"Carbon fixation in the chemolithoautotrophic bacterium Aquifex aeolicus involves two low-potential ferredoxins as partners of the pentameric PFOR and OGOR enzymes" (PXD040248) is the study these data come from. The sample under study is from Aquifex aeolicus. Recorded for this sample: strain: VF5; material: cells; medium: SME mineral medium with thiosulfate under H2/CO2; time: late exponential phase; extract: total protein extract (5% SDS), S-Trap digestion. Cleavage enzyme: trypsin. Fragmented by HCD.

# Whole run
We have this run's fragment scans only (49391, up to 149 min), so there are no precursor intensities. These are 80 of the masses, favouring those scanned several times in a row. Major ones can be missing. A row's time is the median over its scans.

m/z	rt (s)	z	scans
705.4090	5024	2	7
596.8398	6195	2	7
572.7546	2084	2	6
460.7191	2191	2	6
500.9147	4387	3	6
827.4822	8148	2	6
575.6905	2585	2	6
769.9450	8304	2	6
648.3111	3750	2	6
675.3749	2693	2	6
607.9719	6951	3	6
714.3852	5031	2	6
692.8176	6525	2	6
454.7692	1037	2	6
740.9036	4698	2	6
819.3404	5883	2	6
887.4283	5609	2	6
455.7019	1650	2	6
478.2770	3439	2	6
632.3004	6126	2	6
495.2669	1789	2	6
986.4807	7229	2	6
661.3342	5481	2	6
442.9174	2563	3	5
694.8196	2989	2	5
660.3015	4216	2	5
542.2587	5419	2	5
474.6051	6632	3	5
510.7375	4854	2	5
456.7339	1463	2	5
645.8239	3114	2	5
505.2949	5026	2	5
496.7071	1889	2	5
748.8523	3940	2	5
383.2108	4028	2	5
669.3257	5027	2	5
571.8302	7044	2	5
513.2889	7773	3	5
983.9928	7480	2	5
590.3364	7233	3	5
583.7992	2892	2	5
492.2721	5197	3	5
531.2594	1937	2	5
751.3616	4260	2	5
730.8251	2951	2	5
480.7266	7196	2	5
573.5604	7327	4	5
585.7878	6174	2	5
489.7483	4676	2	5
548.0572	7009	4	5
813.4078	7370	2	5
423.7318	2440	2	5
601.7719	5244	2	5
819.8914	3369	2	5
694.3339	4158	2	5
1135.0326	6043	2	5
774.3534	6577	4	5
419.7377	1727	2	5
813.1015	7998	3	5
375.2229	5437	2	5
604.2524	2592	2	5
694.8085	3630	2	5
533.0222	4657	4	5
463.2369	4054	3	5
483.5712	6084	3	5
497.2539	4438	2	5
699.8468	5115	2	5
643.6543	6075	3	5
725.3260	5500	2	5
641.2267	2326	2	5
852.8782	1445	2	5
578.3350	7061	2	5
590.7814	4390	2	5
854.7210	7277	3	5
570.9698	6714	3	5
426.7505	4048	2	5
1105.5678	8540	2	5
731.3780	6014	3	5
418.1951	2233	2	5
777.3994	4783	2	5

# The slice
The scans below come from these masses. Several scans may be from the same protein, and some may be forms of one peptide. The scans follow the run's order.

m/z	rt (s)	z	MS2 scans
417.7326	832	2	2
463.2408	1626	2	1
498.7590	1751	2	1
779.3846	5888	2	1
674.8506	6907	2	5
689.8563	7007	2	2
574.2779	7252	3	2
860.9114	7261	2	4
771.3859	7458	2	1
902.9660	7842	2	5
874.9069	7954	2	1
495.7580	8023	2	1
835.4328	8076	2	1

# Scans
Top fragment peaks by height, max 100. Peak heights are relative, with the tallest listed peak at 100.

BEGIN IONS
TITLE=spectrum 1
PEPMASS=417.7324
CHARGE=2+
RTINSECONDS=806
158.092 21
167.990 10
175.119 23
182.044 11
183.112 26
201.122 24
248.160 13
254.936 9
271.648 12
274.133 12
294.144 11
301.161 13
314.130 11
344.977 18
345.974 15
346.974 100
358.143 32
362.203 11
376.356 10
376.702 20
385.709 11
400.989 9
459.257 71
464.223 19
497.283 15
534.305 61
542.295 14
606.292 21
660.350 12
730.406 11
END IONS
Match: SGRPVYR
Conf.: probable, 85%
Next best: nothing close
Peak annotations: y(1)-NH3 at 158.092 | y(1) at 175.119 | b(3) at 301.161 | b(5) at 497.283 | y(4) at 534.305 | b(6) at 660.350 | y(6)-NH3 at 730.406

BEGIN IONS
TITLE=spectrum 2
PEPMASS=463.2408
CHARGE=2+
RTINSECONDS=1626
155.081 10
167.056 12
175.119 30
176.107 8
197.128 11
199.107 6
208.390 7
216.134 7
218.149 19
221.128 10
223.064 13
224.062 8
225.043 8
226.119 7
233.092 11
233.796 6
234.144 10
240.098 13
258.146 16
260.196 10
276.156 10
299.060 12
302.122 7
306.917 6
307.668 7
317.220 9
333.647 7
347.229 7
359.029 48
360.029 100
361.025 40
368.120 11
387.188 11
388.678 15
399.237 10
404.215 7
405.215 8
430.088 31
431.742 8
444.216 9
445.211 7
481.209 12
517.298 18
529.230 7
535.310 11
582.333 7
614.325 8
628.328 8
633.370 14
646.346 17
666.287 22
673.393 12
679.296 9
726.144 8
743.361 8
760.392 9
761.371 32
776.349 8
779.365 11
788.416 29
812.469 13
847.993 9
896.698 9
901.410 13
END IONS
Match: HDDIQGLK
Conf.: confident, 99%
Next best: nothing close
Peak annotations: y(2) at 260.196 | y(3) at 317.220 | b(6)²⁺ at 333.647 | b(3) at 368.120 | b(4) at 481.209 | b(6) at 666.287 | y(6) at 673.393 | b(7)-H2O at 761.371 | b(7) at 779.365 | y(7) at 788.416

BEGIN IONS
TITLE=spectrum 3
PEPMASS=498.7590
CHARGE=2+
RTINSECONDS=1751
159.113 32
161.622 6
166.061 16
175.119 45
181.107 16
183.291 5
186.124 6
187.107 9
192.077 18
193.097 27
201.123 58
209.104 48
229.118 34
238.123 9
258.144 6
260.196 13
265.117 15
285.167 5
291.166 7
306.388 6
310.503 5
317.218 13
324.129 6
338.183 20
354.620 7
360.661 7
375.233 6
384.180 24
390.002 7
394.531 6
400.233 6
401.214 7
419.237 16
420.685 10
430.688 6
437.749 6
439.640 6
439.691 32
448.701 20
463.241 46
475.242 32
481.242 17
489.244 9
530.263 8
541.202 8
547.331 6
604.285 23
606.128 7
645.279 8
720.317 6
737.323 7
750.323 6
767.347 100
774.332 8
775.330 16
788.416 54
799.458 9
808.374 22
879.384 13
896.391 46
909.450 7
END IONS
Relative to scan 2, this peptide measures about 71.04 Da heavier. Shared peaks include that scan's y(2), y(3) and y(7). Moved by the same mass: scan 2's b(6) to 737.323 (b(7) here).
Match: AHDDIQGLK
Conf.: probable, 95%
Next best: nothing close
Peak annotations: a(2) at 181.107 | b(2) at 209.104 | y(2) at 260.196 | y(3) at 317.218 | b(3) at 324.129 | y(8)²⁺ at 463.241 | b(7) at 737.323 | y(7) at 788.416

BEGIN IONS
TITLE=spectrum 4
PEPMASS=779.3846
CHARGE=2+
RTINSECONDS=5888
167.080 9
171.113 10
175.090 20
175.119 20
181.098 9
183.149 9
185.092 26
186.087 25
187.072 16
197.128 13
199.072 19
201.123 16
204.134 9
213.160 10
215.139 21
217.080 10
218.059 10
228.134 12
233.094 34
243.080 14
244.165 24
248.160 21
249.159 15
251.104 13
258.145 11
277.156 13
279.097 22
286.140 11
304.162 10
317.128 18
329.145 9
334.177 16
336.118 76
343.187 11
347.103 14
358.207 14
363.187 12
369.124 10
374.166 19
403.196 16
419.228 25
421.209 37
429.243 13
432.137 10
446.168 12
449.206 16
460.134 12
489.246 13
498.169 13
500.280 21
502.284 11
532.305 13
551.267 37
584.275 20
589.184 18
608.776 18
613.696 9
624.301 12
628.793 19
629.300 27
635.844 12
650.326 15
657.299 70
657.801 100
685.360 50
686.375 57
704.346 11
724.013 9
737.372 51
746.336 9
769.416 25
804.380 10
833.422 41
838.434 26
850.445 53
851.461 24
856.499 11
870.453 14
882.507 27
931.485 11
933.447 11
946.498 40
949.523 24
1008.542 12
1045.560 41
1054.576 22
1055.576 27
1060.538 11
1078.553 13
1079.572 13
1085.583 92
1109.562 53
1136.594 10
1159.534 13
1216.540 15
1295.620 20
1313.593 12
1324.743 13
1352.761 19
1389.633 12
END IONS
Match: YDGIYIM(ox)SVAANPK
Conf.: confident, 99%
Next best: nothing close
Peak annotations: y(2) at 244.165 | a(2) at 251.104 | b(2) at 279.097 | b(3) at 336.118 | y(3) at 358.207 | a(4) at 421.209 | y(4) at 429.243 | b(4) at 449.206 | y(5) at 500.280 | y(7) at 686.375 | y(8)-CH4SO at 769.416 | y(8) at 833.422 | y(9)-CH4SO at 882.507 | y(9) at 946.498 | y(10)-CH4SO at 1045.560 | y(10) at 1109.562
Probable second peptide in the scan: EMGC(cam)EVISVSTDTK, charge 2, m/z 778.35; its peaks: y(2) at 248.160 | y(3) at 363.187 | y(5) at 551.267 | y(8) at 850.445 | y(9) at 949.523 | y(10) at 1078.553

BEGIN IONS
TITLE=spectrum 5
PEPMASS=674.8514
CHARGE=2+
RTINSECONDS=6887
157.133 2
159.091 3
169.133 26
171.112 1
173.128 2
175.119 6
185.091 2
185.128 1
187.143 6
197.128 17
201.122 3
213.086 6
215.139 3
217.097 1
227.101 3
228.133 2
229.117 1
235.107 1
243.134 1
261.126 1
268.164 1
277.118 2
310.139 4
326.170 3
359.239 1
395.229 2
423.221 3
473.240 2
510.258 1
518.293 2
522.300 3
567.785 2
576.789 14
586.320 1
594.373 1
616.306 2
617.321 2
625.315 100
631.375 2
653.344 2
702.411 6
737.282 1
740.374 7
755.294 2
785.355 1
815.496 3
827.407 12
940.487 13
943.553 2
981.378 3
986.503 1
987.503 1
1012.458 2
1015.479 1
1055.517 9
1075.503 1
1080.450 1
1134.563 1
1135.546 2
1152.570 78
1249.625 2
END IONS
Match: VPPDLSSMYLAR
Conf.: confident, 99%
Next best: nothing close
Peak annotations: LA-CO internal at 157.133 | a(2) at 169.133 | LS-CO internal at 173.128 | y(1) at 175.119 | PD-CO internal at 185.091 | LA internal at 185.128 | b(2) at 197.128 | LS internal at 201.122 | PD internal at 213.086 | DL internal at 229.117 | PPD internal at 310.139 | PDL internal at 326.170 | y(3) at 359.239 | PPDL internal at 423.221 | PPDLS internal at 510.258 | y(10)-H2O²⁺ at 567.785 | y(10)²⁺ at 576.789 | y(11)-H2O²⁺ at 616.306 | y(11)²⁺ at 625.315 | y(5) at 653.344 | y(6) at 740.374 | y(8) at 940.487 | y(9) at 1055.517 | y(10)-H2O at 1134.563 | y(10)-NH3 at 1135.546 | y(10) at 1152.570 | y(11) at 1249.625

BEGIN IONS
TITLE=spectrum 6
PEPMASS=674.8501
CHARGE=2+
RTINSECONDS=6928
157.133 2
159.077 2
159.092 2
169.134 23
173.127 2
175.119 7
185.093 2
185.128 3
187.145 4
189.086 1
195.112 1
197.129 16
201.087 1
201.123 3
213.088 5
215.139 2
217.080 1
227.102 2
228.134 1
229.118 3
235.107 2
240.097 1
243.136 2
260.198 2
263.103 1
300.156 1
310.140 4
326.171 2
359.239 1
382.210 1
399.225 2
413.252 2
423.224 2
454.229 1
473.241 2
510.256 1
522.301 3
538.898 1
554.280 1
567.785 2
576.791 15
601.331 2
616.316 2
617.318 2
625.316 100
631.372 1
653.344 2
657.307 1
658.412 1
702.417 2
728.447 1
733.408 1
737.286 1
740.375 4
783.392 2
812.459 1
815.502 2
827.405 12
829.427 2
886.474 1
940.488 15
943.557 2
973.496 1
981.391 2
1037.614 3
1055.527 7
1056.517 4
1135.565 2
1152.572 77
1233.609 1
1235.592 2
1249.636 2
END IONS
Same precursor as scan 5. The peaks in common include that scan's y(5), y(6), y(8), y(9), y(10), y(10)²⁺, y(11) and y(11)²⁺.
Match: VPPDLSSMYLAR
Conf.: confident, 99%
Next best: nothing close
Peak annotations: LA-CO internal at 157.133 | a(2) at 169.134 | LS-CO internal at 173.127 | y(1) at 175.119 | PD-CO internal at 185.093 | LA internal at 185.128 | PP internal at 195.112 | b(2) at 197.129 | LS internal at 201.123 | PD internal at 213.088 | DL internal at 229.118 | PPD internal at 310.140 | PDL internal at 326.171 | y(3) at 359.239 | PPDL internal at 423.224 | PPDLS internal at 510.256 | b(5) at 522.301 | y(10)-H2O²⁺ at 567.785 | y(10)²⁺ at 576.791 | y(11)-H2O²⁺ at 616.316 | y(11)²⁺ at 625.316 | y(5) at 653.344 | y(6) at 740.375 | b(8) at 827.405 | y(8) at 940.488 | y(9) at 1055.527 | y(10)-NH3 at 1135.565 | y(10) at 1152.572 | y(11) at 1249.636

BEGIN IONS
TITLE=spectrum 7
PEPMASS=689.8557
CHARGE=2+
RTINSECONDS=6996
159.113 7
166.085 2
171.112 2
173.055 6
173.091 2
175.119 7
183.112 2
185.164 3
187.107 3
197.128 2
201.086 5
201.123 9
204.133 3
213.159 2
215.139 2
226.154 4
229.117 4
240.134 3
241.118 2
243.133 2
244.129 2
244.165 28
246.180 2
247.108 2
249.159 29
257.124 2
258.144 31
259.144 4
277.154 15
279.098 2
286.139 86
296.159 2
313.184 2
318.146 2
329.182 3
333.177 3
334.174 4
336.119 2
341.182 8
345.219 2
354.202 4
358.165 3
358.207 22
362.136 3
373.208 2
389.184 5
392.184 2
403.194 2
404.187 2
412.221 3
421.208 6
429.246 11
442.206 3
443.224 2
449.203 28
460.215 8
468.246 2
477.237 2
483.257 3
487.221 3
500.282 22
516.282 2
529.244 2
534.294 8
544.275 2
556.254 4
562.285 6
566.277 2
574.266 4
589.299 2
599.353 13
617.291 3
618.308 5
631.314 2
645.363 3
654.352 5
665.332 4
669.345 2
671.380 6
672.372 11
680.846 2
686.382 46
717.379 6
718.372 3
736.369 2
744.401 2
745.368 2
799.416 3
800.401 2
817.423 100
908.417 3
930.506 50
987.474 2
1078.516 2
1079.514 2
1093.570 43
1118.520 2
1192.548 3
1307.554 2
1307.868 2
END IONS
Compared with scan 4, the neutral mass is about 179.06 Da lighter. Recurring here: that scan's y(2), y(3), y(4), y(5) and y(7). Moved by the same mass: that scan's y(10) to 930.506 (y(9) here).
Match: DGIYIMSVAANPK
Conf.: confident, 99%
Next best: nothing close
Peak annotations: SV-CO internal at 159.113 | GI internal at 171.112 | b(2) at 173.055 | SV internal at 187.107 | y(2)-H2O at 226.154 | y(2) at 244.165 | IY-CO internal at 249.159 | AAN internal at 257.124 | a(3) at 258.144 | IY internal at 277.154 | b(3) at 286.139 | MSV internal at 318.146 | SVAA internal at 329.182 | GIY internal at 334.174 | y(3)-NH3 at 341.182 | y(3) at 358.207 | MSVA internal at 389.184 | y(4)-NH3 at 412.221 | a(4) at 421.208 | y(4) at 429.246 | b(4) at 449.203 | y(5)-NH3 at 483.257 | y(5) at 500.282 | a(5) at 534.294 | b(5)-H2O at 544.275 | b(5) at 562.285 | y(6) at 599.353 | prec-H2O²⁺ at 680.846 | y(7) at 686.382 | y(8)-H2O at 799.416 | y(8)-NH3 at 800.401 | y(8) at 817.423 | y(9) at 930.506 | y(10) at 1093.570 | b(11)-NH3 at 1118.520

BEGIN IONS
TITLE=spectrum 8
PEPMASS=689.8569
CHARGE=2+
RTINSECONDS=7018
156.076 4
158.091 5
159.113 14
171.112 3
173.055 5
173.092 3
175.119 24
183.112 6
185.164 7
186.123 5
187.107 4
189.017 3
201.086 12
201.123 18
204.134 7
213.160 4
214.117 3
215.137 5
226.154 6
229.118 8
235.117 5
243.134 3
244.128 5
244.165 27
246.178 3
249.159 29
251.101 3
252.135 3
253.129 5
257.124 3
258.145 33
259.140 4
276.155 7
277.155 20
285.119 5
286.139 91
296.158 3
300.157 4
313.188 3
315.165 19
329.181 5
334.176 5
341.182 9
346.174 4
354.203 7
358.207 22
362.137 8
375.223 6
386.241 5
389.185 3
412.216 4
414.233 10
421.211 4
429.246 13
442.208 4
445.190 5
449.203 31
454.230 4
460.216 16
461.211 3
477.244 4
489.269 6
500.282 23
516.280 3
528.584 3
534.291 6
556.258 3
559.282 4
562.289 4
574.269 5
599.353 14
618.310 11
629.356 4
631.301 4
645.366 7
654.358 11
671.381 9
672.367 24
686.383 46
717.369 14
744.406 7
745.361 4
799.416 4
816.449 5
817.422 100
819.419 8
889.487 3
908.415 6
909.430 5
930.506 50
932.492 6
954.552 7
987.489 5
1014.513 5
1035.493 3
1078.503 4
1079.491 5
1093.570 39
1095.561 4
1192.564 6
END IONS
Same precursor as scan 7 and at about the same time. Shared peaks include that scan's y(3), y(4), y(5), y(6), y(7), y(8), y(9) and y(10).
Match: DGIYIMSVAANPK
Conf.: confident, 99%
Next best: nothing close
Peak annotations: SV-CO internal at 159.113 | GI internal at 171.112 | b(2) at 173.055 | SV internal at 187.107 | y(2)-H2O at 226.154 | y(2) at 244.165 | IY-CO internal at 249.159 | AAN internal at 257.124 | a(3) at 258.145 | IY internal at 277.155 | b(3) at 286.139 | SVAA internal at 329.181 | GIY internal at 334.176 | y(3)-NH3 at 341.182 | y(3) at 358.207 | MSVA internal at 389.185 | y(4)-NH3 at 412.216 | y(4) at 429.246 | b(4) at 449.203 | y(5) at 500.282 | a(5) at 534.291 | b(5) at 562.289 | y(6) at 599.353 | y(7) at 686.383 | y(8)-H2O at 799.416 | y(8) at 817.422 | y(9) at 930.506 | y(10) at 1093.570

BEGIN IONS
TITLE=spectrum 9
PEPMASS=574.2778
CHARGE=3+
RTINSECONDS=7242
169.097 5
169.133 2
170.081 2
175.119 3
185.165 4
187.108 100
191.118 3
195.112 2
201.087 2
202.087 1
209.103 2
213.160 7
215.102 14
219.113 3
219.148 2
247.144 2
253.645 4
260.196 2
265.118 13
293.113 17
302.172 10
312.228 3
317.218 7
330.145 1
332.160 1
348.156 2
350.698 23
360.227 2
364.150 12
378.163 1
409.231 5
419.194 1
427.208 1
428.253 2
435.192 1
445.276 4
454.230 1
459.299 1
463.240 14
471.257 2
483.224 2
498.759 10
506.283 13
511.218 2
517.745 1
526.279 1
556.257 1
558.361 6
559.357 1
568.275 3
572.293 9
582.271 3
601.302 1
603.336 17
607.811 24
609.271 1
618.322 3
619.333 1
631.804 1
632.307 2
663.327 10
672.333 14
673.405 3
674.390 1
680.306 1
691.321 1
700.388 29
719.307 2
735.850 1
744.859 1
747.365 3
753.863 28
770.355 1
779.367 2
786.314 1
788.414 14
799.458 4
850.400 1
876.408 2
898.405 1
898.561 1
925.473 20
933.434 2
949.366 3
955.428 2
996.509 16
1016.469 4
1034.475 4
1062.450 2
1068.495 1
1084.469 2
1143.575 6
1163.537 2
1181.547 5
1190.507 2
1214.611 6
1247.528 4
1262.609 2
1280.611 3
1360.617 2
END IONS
Relative to scan 3, this peptide measures about 724.31 Da heavier. Shared peaks include scan 3's y(2), y(3), y(7) and y(8)²⁺.
Match: DVYEAFAHDDIQGLK
Conf.: confident, 99%
Next best: nothing close
Peak annotations: a(2) at 187.108 | AF-CO internal at 191.118 | EA internal at 201.087 | AH internal at 209.103 | b(2) at 215.102 | AF internal at 219.113 | y(2) at 260.196 | YE-CO internal at 265.118 | YE internal at 293.113 | y(3) at 317.218 | EAF-H2O internal at 330.145 | EAF internal at 348.156 | YEA internal at 364.150 | b(3) at 378.163 | EAFA internal at 419.194 | AFAH internal at 427.208 | y(4)-NH3 at 428.253 | y(4) at 445.276 | y(8)-H2O²⁺ at 454.230 | y(8)²⁺ at 463.240 | y(9)²⁺ at 498.759 | YEAF internal at 511.218 | y(5) at 558.361 | prec-H2O³⁺ at 568.275 | y(10)²⁺ at 572.293 | y(11)²⁺ at 607.811 | y(12)-H2O²⁺ at 663.327 | y(12)²⁺ at 672.333 | y(13)-H2O²⁺ at 744.859 | y(13)²⁺ at 753.863 | y(7) at 788.414 | y(8) at 925.473 | y(9) at 996.509 | y(10) at 1143.575 | y(11) at 1214.611
Probable second peptide in the scan: KVENFEEGTFVLVVPPPPHR, charge 4, m/z 573.56; its peaks: y(1) at 175.119 | y(3) at 409.231 | b(4) at 471.257 | y(4) at 506.283 | y(5) at 603.336 | b(5) at 618.322 | y(6) at 700.388 | b(6) at 747.365 | y(7) at 799.458 | b(7) at 876.408 | b(8) at 933.434 | b(9) at 1034.475 | b(10) at 1181.547 | b(11) at 1280.611

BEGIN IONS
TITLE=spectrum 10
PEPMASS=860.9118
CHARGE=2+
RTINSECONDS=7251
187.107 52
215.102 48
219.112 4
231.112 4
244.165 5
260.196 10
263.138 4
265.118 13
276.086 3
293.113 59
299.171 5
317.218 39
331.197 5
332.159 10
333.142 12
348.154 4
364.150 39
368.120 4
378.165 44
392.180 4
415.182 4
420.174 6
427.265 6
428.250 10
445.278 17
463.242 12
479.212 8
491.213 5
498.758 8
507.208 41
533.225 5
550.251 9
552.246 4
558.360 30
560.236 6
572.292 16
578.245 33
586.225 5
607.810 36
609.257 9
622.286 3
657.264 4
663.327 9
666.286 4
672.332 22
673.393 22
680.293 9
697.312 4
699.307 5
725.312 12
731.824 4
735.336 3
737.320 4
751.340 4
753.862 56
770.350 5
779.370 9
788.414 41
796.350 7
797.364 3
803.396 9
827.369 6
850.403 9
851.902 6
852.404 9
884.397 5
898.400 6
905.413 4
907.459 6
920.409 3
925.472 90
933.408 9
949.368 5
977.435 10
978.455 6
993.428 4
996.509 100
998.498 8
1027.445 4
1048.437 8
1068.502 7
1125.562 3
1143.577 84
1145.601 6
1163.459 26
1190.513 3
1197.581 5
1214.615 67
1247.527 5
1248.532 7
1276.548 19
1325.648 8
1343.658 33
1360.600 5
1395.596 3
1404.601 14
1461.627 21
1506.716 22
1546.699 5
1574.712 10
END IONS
Same neutral mass as scan 9, at another charge and at about the same time. Recurring here: that scan's y(9), y(9)²⁺, y(10), y(10)²⁺, y(11), y(11)²⁺, y(12)²⁺ and y(13)²⁺.
Match: DVYEAFAHDDIQGLK
Conf.: confident, 99%
Next best: nothing close
Peak annotations: a(2) at 187.107 | b(2) at 215.102 | AF internal at 219.112 | y(2) at 260.196 | VY internal at 263.138 | YE-CO internal at 265.118 | YE internal at 293.113 | IQG internal at 299.171 | y(3) at 317.218 | EAF internal at 348.154 | YEA internal at 364.150 | HDD internal at 368.120 | b(3) at 378.165 | VYE internal at 392.180 | y(4)-H2O at 427.265 | y(4)-NH3 at 428.250 | y(4) at 445.278 | y(8)²⁺ at 463.242 | a(4) at 479.212 | y(9)²⁺ at 498.758 | b(4) at 507.208 | a(5) at 550.251 | y(5) at 558.360 | b(5)-H2O at 560.236 | y(10)²⁺ at 572.292 | b(5) at 578.245 | y(11)²⁺ at 607.810 | y(12)-H2O²⁺ at 663.327 | y(12)²⁺ at 672.332 | y(6) at 673.393 | b(6) at 725.312 | y(13)²⁺ at 753.862 | y(7) at 788.414 | b(7) at 796.350 | y(14)²⁺ at 803.396 | prec-H2O²⁺ at 851.902 | prec-NH3²⁺ at 852.404 | a(8) at 905.413 | y(8)-H2O at 907.459 | y(8) at 925.472 | b(8) at 933.408 | y(9) at 996.509 | b(9) at 1048.437 | y(10)-H2O at 1125.562 | y(10) at 1143.577 | b(10) at 1163.459 | y(11)-NH3 at 1197.581 | y(11) at 1214.615 | b(11) at 1276.548 | y(12)-H2O at 1325.648 | y(12) at 1343.658 | b(12) at 1404.601 | b(13) at 1461.627 | y(13) at 1506.716 | b(14) at 1574.712

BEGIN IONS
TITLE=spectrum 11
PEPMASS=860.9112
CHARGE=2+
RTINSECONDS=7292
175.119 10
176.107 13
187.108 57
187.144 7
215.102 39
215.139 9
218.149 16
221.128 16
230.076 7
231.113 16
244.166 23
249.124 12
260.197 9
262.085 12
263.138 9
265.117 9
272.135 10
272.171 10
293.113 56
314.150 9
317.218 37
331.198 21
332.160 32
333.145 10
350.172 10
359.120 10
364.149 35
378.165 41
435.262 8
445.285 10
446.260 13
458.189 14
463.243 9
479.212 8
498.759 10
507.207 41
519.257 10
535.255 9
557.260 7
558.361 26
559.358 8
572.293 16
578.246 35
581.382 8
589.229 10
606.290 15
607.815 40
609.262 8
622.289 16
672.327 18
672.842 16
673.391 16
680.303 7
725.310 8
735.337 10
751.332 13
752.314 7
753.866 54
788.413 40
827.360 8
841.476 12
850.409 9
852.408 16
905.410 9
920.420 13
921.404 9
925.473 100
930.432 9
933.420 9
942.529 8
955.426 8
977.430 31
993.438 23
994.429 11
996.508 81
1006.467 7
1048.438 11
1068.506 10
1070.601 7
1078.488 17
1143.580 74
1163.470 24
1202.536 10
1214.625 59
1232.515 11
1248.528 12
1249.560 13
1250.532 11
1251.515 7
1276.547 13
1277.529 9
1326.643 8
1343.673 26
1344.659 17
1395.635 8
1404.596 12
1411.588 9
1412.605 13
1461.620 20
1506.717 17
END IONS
The same precursor as scan 10. Recurring here: scan 10's y(10), y(10)²⁺, y(11), y(11)²⁺, y(12), y(12)²⁺, y(13) and y(13)²⁺.
Match: DVYEAFAHDDIQGLK
Conf.: confident, 99%
Next best: nothing close
Peak annotations: a(2) at 187.108 | b(2) at 215.102 | y(2) at 260.197 | VY internal at 263.138 | YE-CO internal at 265.117 | YE internal at 293.113 | y(3) at 317.218 | a(3) at 350.172 | YEA internal at 364.149 | b(3) at 378.165 | y(8)²⁺ at 463.243 | a(4) at 479.212 | y(9)²⁺ at 498.759 | b(4) at 507.207 | y(5) at 558.361 | y(10)²⁺ at 572.293 | b(5) at 578.246 | y(11)²⁺ at 607.815 | y(12)²⁺ at 672.327 | y(6) at 673.391 | b(6) at 725.310 | y(13)²⁺ at 753.866 | y(7) at 788.413 | prec-NH3²⁺ at 852.408 | a(8) at 905.410 | y(8) at 925.473 | b(8) at 933.420 | y(9) at 996.508 | b(9) at 1048.438 | y(10) at 1143.580 | b(10) at 1163.470 | y(11) at 1214.625 | b(11) at 1276.547 | y(12)-NH3 at 1326.643 | y(12) at 1343.673 | b(12) at 1404.596 | b(13) at 1461.620 | y(13) at 1506.717

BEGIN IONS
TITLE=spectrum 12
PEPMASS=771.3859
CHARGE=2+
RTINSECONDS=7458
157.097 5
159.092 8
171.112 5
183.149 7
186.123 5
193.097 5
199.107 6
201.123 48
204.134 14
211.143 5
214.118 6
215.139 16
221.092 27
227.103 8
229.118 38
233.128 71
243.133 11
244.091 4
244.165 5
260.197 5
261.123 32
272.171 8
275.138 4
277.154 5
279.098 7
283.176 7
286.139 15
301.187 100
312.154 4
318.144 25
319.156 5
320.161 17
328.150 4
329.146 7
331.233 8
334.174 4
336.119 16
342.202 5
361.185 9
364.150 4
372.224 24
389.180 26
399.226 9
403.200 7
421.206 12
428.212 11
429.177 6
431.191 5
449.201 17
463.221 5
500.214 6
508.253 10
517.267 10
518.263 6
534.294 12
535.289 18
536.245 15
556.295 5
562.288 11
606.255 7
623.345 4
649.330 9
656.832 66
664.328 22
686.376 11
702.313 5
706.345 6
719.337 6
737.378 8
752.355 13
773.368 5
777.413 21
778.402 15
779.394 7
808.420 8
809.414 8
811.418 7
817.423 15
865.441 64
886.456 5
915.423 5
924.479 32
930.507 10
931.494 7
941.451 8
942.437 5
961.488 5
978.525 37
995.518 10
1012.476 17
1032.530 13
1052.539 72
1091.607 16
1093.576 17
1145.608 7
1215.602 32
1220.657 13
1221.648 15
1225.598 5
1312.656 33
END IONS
Compared with scan 4, the neutral mass is about 16.00 Da lighter. Shared peaks include that scan's b(2), b(3), b(4), y(2) and y(7). Moved by the same mass: that scan's y(8) to 817.423, y(9) to 930.507, y(10) to 1093.576.
Match: YDGIYIMSVAANPK
Conf.: probable, 90%
Next best: nothing close
Peak annotations: y(2) at 244.165 | b(2) at 279.098 | b(3) at 336.119 | a(4) at 421.206 | b(4)-H2O at 431.191 | b(4) at 449.201 | y(7) at 686.376 | y(8) at 817.423 | y(9) at 930.507 | y(10) at 1093.576
Probable second peptide in the scan: VEPYGAFIEYAPGK, charge 2, m/z 770.89; its peaks: y(2) at 204.134 | b(2) at 229.118 | y(3) at 301.187 | y(4) at 372.224 | y(5) at 535.289 | y(6) at 664.328 | y(7) at 777.413 | y(8) at 924.479 | y(9) at 995.518 | y(10) at 1052.539 | y(11) at 1215.602 | y(12) at 1312.656

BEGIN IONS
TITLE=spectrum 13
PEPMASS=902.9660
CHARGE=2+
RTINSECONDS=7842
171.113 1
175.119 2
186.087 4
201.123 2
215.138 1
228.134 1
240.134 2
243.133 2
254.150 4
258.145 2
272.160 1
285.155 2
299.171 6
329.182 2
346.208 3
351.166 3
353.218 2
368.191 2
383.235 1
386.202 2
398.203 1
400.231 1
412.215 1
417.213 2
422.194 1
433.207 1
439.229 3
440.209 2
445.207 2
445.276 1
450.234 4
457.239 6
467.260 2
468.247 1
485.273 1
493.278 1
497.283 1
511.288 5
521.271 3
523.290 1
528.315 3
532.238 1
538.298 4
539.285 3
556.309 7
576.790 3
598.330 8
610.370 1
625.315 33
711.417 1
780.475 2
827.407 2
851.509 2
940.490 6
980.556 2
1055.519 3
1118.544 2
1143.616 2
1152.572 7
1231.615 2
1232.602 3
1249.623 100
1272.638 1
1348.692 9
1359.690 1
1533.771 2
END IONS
Compared with scan 5, this peptide measures about 456.23 Da heavier. Recurring here: that scan's y(1), y(8), y(9), y(10)²⁺, y(11) and y(11)²⁺.
Match: ASLGQVPPDLSSMYLAR
Conf.: confident, 99%
Next best: nothing close
Peak annotations: LG internal at 171.113 | y(1) at 175.119 | GQ internal at 186.087 | SL internal at 201.123 | QV internal at 228.134 | SLG-H2O internal at 240.134 | b(3)-H2O at 254.150 | SLG internal at 258.145 | b(3) at 272.160 | GQV internal at 285.155 | LGQ internal at 299.171 | b(4) at 329.182 | SLGQ internal at 386.202 | b(5)-H2O at 439.229 | b(5)-NH3 at 440.209 | b(5) at 457.239 | a(6) at 528.315 | b(6)-H2O at 538.298 | b(6)-NH3 at 539.285 | b(6) at 556.309 | y(10)²⁺ at 576.790 | y(11)²⁺ at 625.315 | y(7) at 827.407 | y(8) at 940.490 | y(9) at 1055.519 | y(11)-H2O at 1231.615 | y(11)-NH3 at 1232.602 | y(11) at 1249.623 | y(12) at 1348.692 | y(14) at 1533.771

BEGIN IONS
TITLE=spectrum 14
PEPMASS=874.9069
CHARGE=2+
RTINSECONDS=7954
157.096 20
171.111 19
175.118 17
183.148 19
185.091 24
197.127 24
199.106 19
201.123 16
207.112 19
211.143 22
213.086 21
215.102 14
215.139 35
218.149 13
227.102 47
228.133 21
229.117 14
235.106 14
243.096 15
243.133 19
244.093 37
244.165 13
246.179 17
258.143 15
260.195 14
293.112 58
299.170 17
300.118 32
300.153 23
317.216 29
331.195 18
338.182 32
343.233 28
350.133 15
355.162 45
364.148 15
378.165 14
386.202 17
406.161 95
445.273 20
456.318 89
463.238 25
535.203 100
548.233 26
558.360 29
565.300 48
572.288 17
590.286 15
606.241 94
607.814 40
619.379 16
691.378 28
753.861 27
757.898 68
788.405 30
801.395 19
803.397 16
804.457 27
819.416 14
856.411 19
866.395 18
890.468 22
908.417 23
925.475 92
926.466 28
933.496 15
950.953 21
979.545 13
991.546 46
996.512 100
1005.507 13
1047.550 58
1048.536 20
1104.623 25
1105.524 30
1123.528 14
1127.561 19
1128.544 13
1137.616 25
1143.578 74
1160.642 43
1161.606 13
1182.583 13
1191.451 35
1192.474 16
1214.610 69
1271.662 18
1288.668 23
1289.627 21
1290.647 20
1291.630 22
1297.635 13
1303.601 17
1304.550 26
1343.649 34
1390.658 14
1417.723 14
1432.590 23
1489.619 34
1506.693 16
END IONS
Relative to scan 9, the neutral mass is about 27.99 Da heavier. Shared peaks include that scan's y(8), y(8)²⁺, y(9), y(10), y(10)²⁺, y(11), y(11)²⁺ and y(13)²⁺. Moved by the same mass: that scan's b(2) to 243.096, b(3) to 406.161.
Match: (fo)-DVYEAFAHDDIQGLK
Conf.: probable, 90%
Next best: nothing close
Peak annotations: a(2) at 215.102 | b(2) at 243.096 | y(2) at 260.195 | IQG internal at 299.170 | y(3) at 317.216 | YEA internal at 364.148 | a(3) at 378.165 | y(7)-NH3²⁺ at 386.202 | b(3) at 406.161 | y(4) at 445.273 | y(8)²⁺ at 463.238 | b(4) at 535.203 | y(5) at 558.360 | y(10)²⁺ at 572.288 | b(5) at 606.241 | y(11)²⁺ at 607.814 | y(13)²⁺ at 753.861 | y(7) at 788.405 | y(14)²⁺ at 803.397 | prec-NH3²⁺ at 866.395 | y(8) at 925.475 | y(9) at 996.512 | y(10) at 1143.578 | b(10) at 1191.451 | y(11) at 1214.610 | b(11) at 1304.550 | y(12) at 1343.649 | b(12) at 1432.590 | b(13) at 1489.619 | y(13) at 1506.693

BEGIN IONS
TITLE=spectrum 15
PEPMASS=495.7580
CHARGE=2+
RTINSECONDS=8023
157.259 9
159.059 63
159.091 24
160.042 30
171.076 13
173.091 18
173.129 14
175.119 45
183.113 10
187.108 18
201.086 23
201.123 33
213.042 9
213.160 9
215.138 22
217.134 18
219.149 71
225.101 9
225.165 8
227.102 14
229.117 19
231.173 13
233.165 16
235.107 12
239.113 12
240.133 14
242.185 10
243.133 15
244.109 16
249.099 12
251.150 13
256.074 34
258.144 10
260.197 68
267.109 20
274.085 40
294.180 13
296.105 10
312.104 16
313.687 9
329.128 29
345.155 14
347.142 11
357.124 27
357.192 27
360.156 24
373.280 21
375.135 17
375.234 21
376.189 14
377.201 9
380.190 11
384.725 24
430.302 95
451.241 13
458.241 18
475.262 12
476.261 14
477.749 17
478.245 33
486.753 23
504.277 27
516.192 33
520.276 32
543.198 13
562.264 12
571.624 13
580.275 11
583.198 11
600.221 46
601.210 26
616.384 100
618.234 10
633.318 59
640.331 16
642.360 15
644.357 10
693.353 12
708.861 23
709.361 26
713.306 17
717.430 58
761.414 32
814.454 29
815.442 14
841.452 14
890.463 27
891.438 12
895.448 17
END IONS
Match: (fo)-MNTWGLIK
Conf.: probable, 85%
Next best: nothing close
Peak annotations: imm(W) at 159.091 | b(1) at 160.042 | y(2)-H2O at 242.185 | b(2)-H2O at 256.074 | y(2) at 260.197 | b(2) at 274.085 | TWG internal at 345.155 | a(3) at 347.142 | b(3)-H2O at 357.124 | WGL internal at 357.192 | y(3) at 373.280 | b(3) at 375.135 | y(4) at 430.302 | TWGL internal at 458.241 | prec-H2O²⁺ at 486.753 | b(4)-H2O at 543.198 | b(5)-H2O at 600.221 | b(5)-NH3 at 601.210 | y(5) at 616.384 | b(5) at 618.234 | b(6)-H2O at 713.306 | y(6) at 717.430 | y(7)-NH3 at 814.454

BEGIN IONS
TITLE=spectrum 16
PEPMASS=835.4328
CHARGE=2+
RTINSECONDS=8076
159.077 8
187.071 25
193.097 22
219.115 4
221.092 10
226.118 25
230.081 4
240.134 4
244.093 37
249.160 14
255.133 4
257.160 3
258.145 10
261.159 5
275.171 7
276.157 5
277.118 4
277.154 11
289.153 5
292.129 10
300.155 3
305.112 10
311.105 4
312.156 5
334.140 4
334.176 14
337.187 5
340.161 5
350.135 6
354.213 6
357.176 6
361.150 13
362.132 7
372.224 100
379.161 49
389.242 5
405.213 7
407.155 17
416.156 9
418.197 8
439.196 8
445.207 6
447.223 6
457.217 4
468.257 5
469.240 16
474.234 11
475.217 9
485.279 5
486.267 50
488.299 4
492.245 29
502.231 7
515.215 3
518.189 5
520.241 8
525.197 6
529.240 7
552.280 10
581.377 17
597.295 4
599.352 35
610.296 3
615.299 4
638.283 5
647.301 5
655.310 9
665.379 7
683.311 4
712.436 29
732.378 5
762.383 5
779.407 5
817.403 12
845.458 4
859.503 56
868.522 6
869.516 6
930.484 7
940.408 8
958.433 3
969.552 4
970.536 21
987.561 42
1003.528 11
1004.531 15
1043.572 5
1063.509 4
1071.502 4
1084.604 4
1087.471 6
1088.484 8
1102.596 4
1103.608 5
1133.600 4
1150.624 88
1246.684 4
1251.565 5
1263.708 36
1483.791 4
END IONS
Match: GEGYLYQFILNPQK
Conf.: confident, 99%
Next best: nothing close
Peak annotations: a(2) at 159.077 | b(2) at 187.071 | GY-CO internal at 193.097 | GY internal at 221.092 | PQ internal at 226.118 | b(3) at 244.093 | YL-CO internal at 249.160 | y(2)-H2O at 257.160 | y(2)-NH3 at 258.145 | FI internal at 261.159 | y(2) at 275.171 | YL internal at 277.154 | YQ internal at 292.129 | GYL internal at 334.176 | NPQ internal at 340.161 | EGY internal at 350.135 | y(3)-H2O at 354.213 | y(3) at 372.224 | a(4) at 379.161 | LYQ internal at 405.213 | b(4) at 407.155 | YQF internal at 439.196 | y(4)-H2O at 468.257 | y(4)-NH3 at 469.240 | y(4) at 486.267 | a(5) at 492.245 | b(5)-H2O at 502.231 | b(5) at 520.241 | LYQF internal at 552.280 | y(5) at 599.352 | y(6) at 712.436 | y(7) at 859.503 | b(8) at 958.433 | y(8)-NH3 at 970.536 | y(8) at 987.561 | y(9)-NH3 at 1133.600 | y(9) at 1150.624 | y(10)-NH3 at 1246.684 | y(10) at 1263.708 | y(12) at 1483.791

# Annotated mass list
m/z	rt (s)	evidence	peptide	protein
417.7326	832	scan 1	SGRPVYR	cyc
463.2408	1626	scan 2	HDDIQGLK	cyc
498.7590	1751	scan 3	AHDDIQGLK	cyc
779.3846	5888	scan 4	YDGIYIM(ox)SVAANPK	cyc
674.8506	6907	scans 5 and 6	VPPDLSSMYLAR	cyc
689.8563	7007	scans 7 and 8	DGIYIMSVAANPK	cyc
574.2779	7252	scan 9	DVYEAFAHDDIQGLK	cyc
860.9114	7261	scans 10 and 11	DVYEAFAHDDIQGLK	cyc
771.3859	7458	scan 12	YDGIYIMSVAANPK	cyc
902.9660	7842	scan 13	ASLGQVPPDLSSMYLAR	cyc
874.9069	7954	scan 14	(fo)-DVYEAFAHDDIQGLK	cyc
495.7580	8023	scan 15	(fo)-MNTWGLIK	cyc
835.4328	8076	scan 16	GEGYLYQFILNPQK	cyc

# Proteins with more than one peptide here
- Scans 1, 2, 3, 4, 5, 6, 7, 8, 9, 10, 11, 12, 13, 14, 15 and 16: 10 peptides of Cytochrome c (cyc, O66458). These scans cover residues 1-8, 78-91, 99-105 and 119-164 of its 240 residues.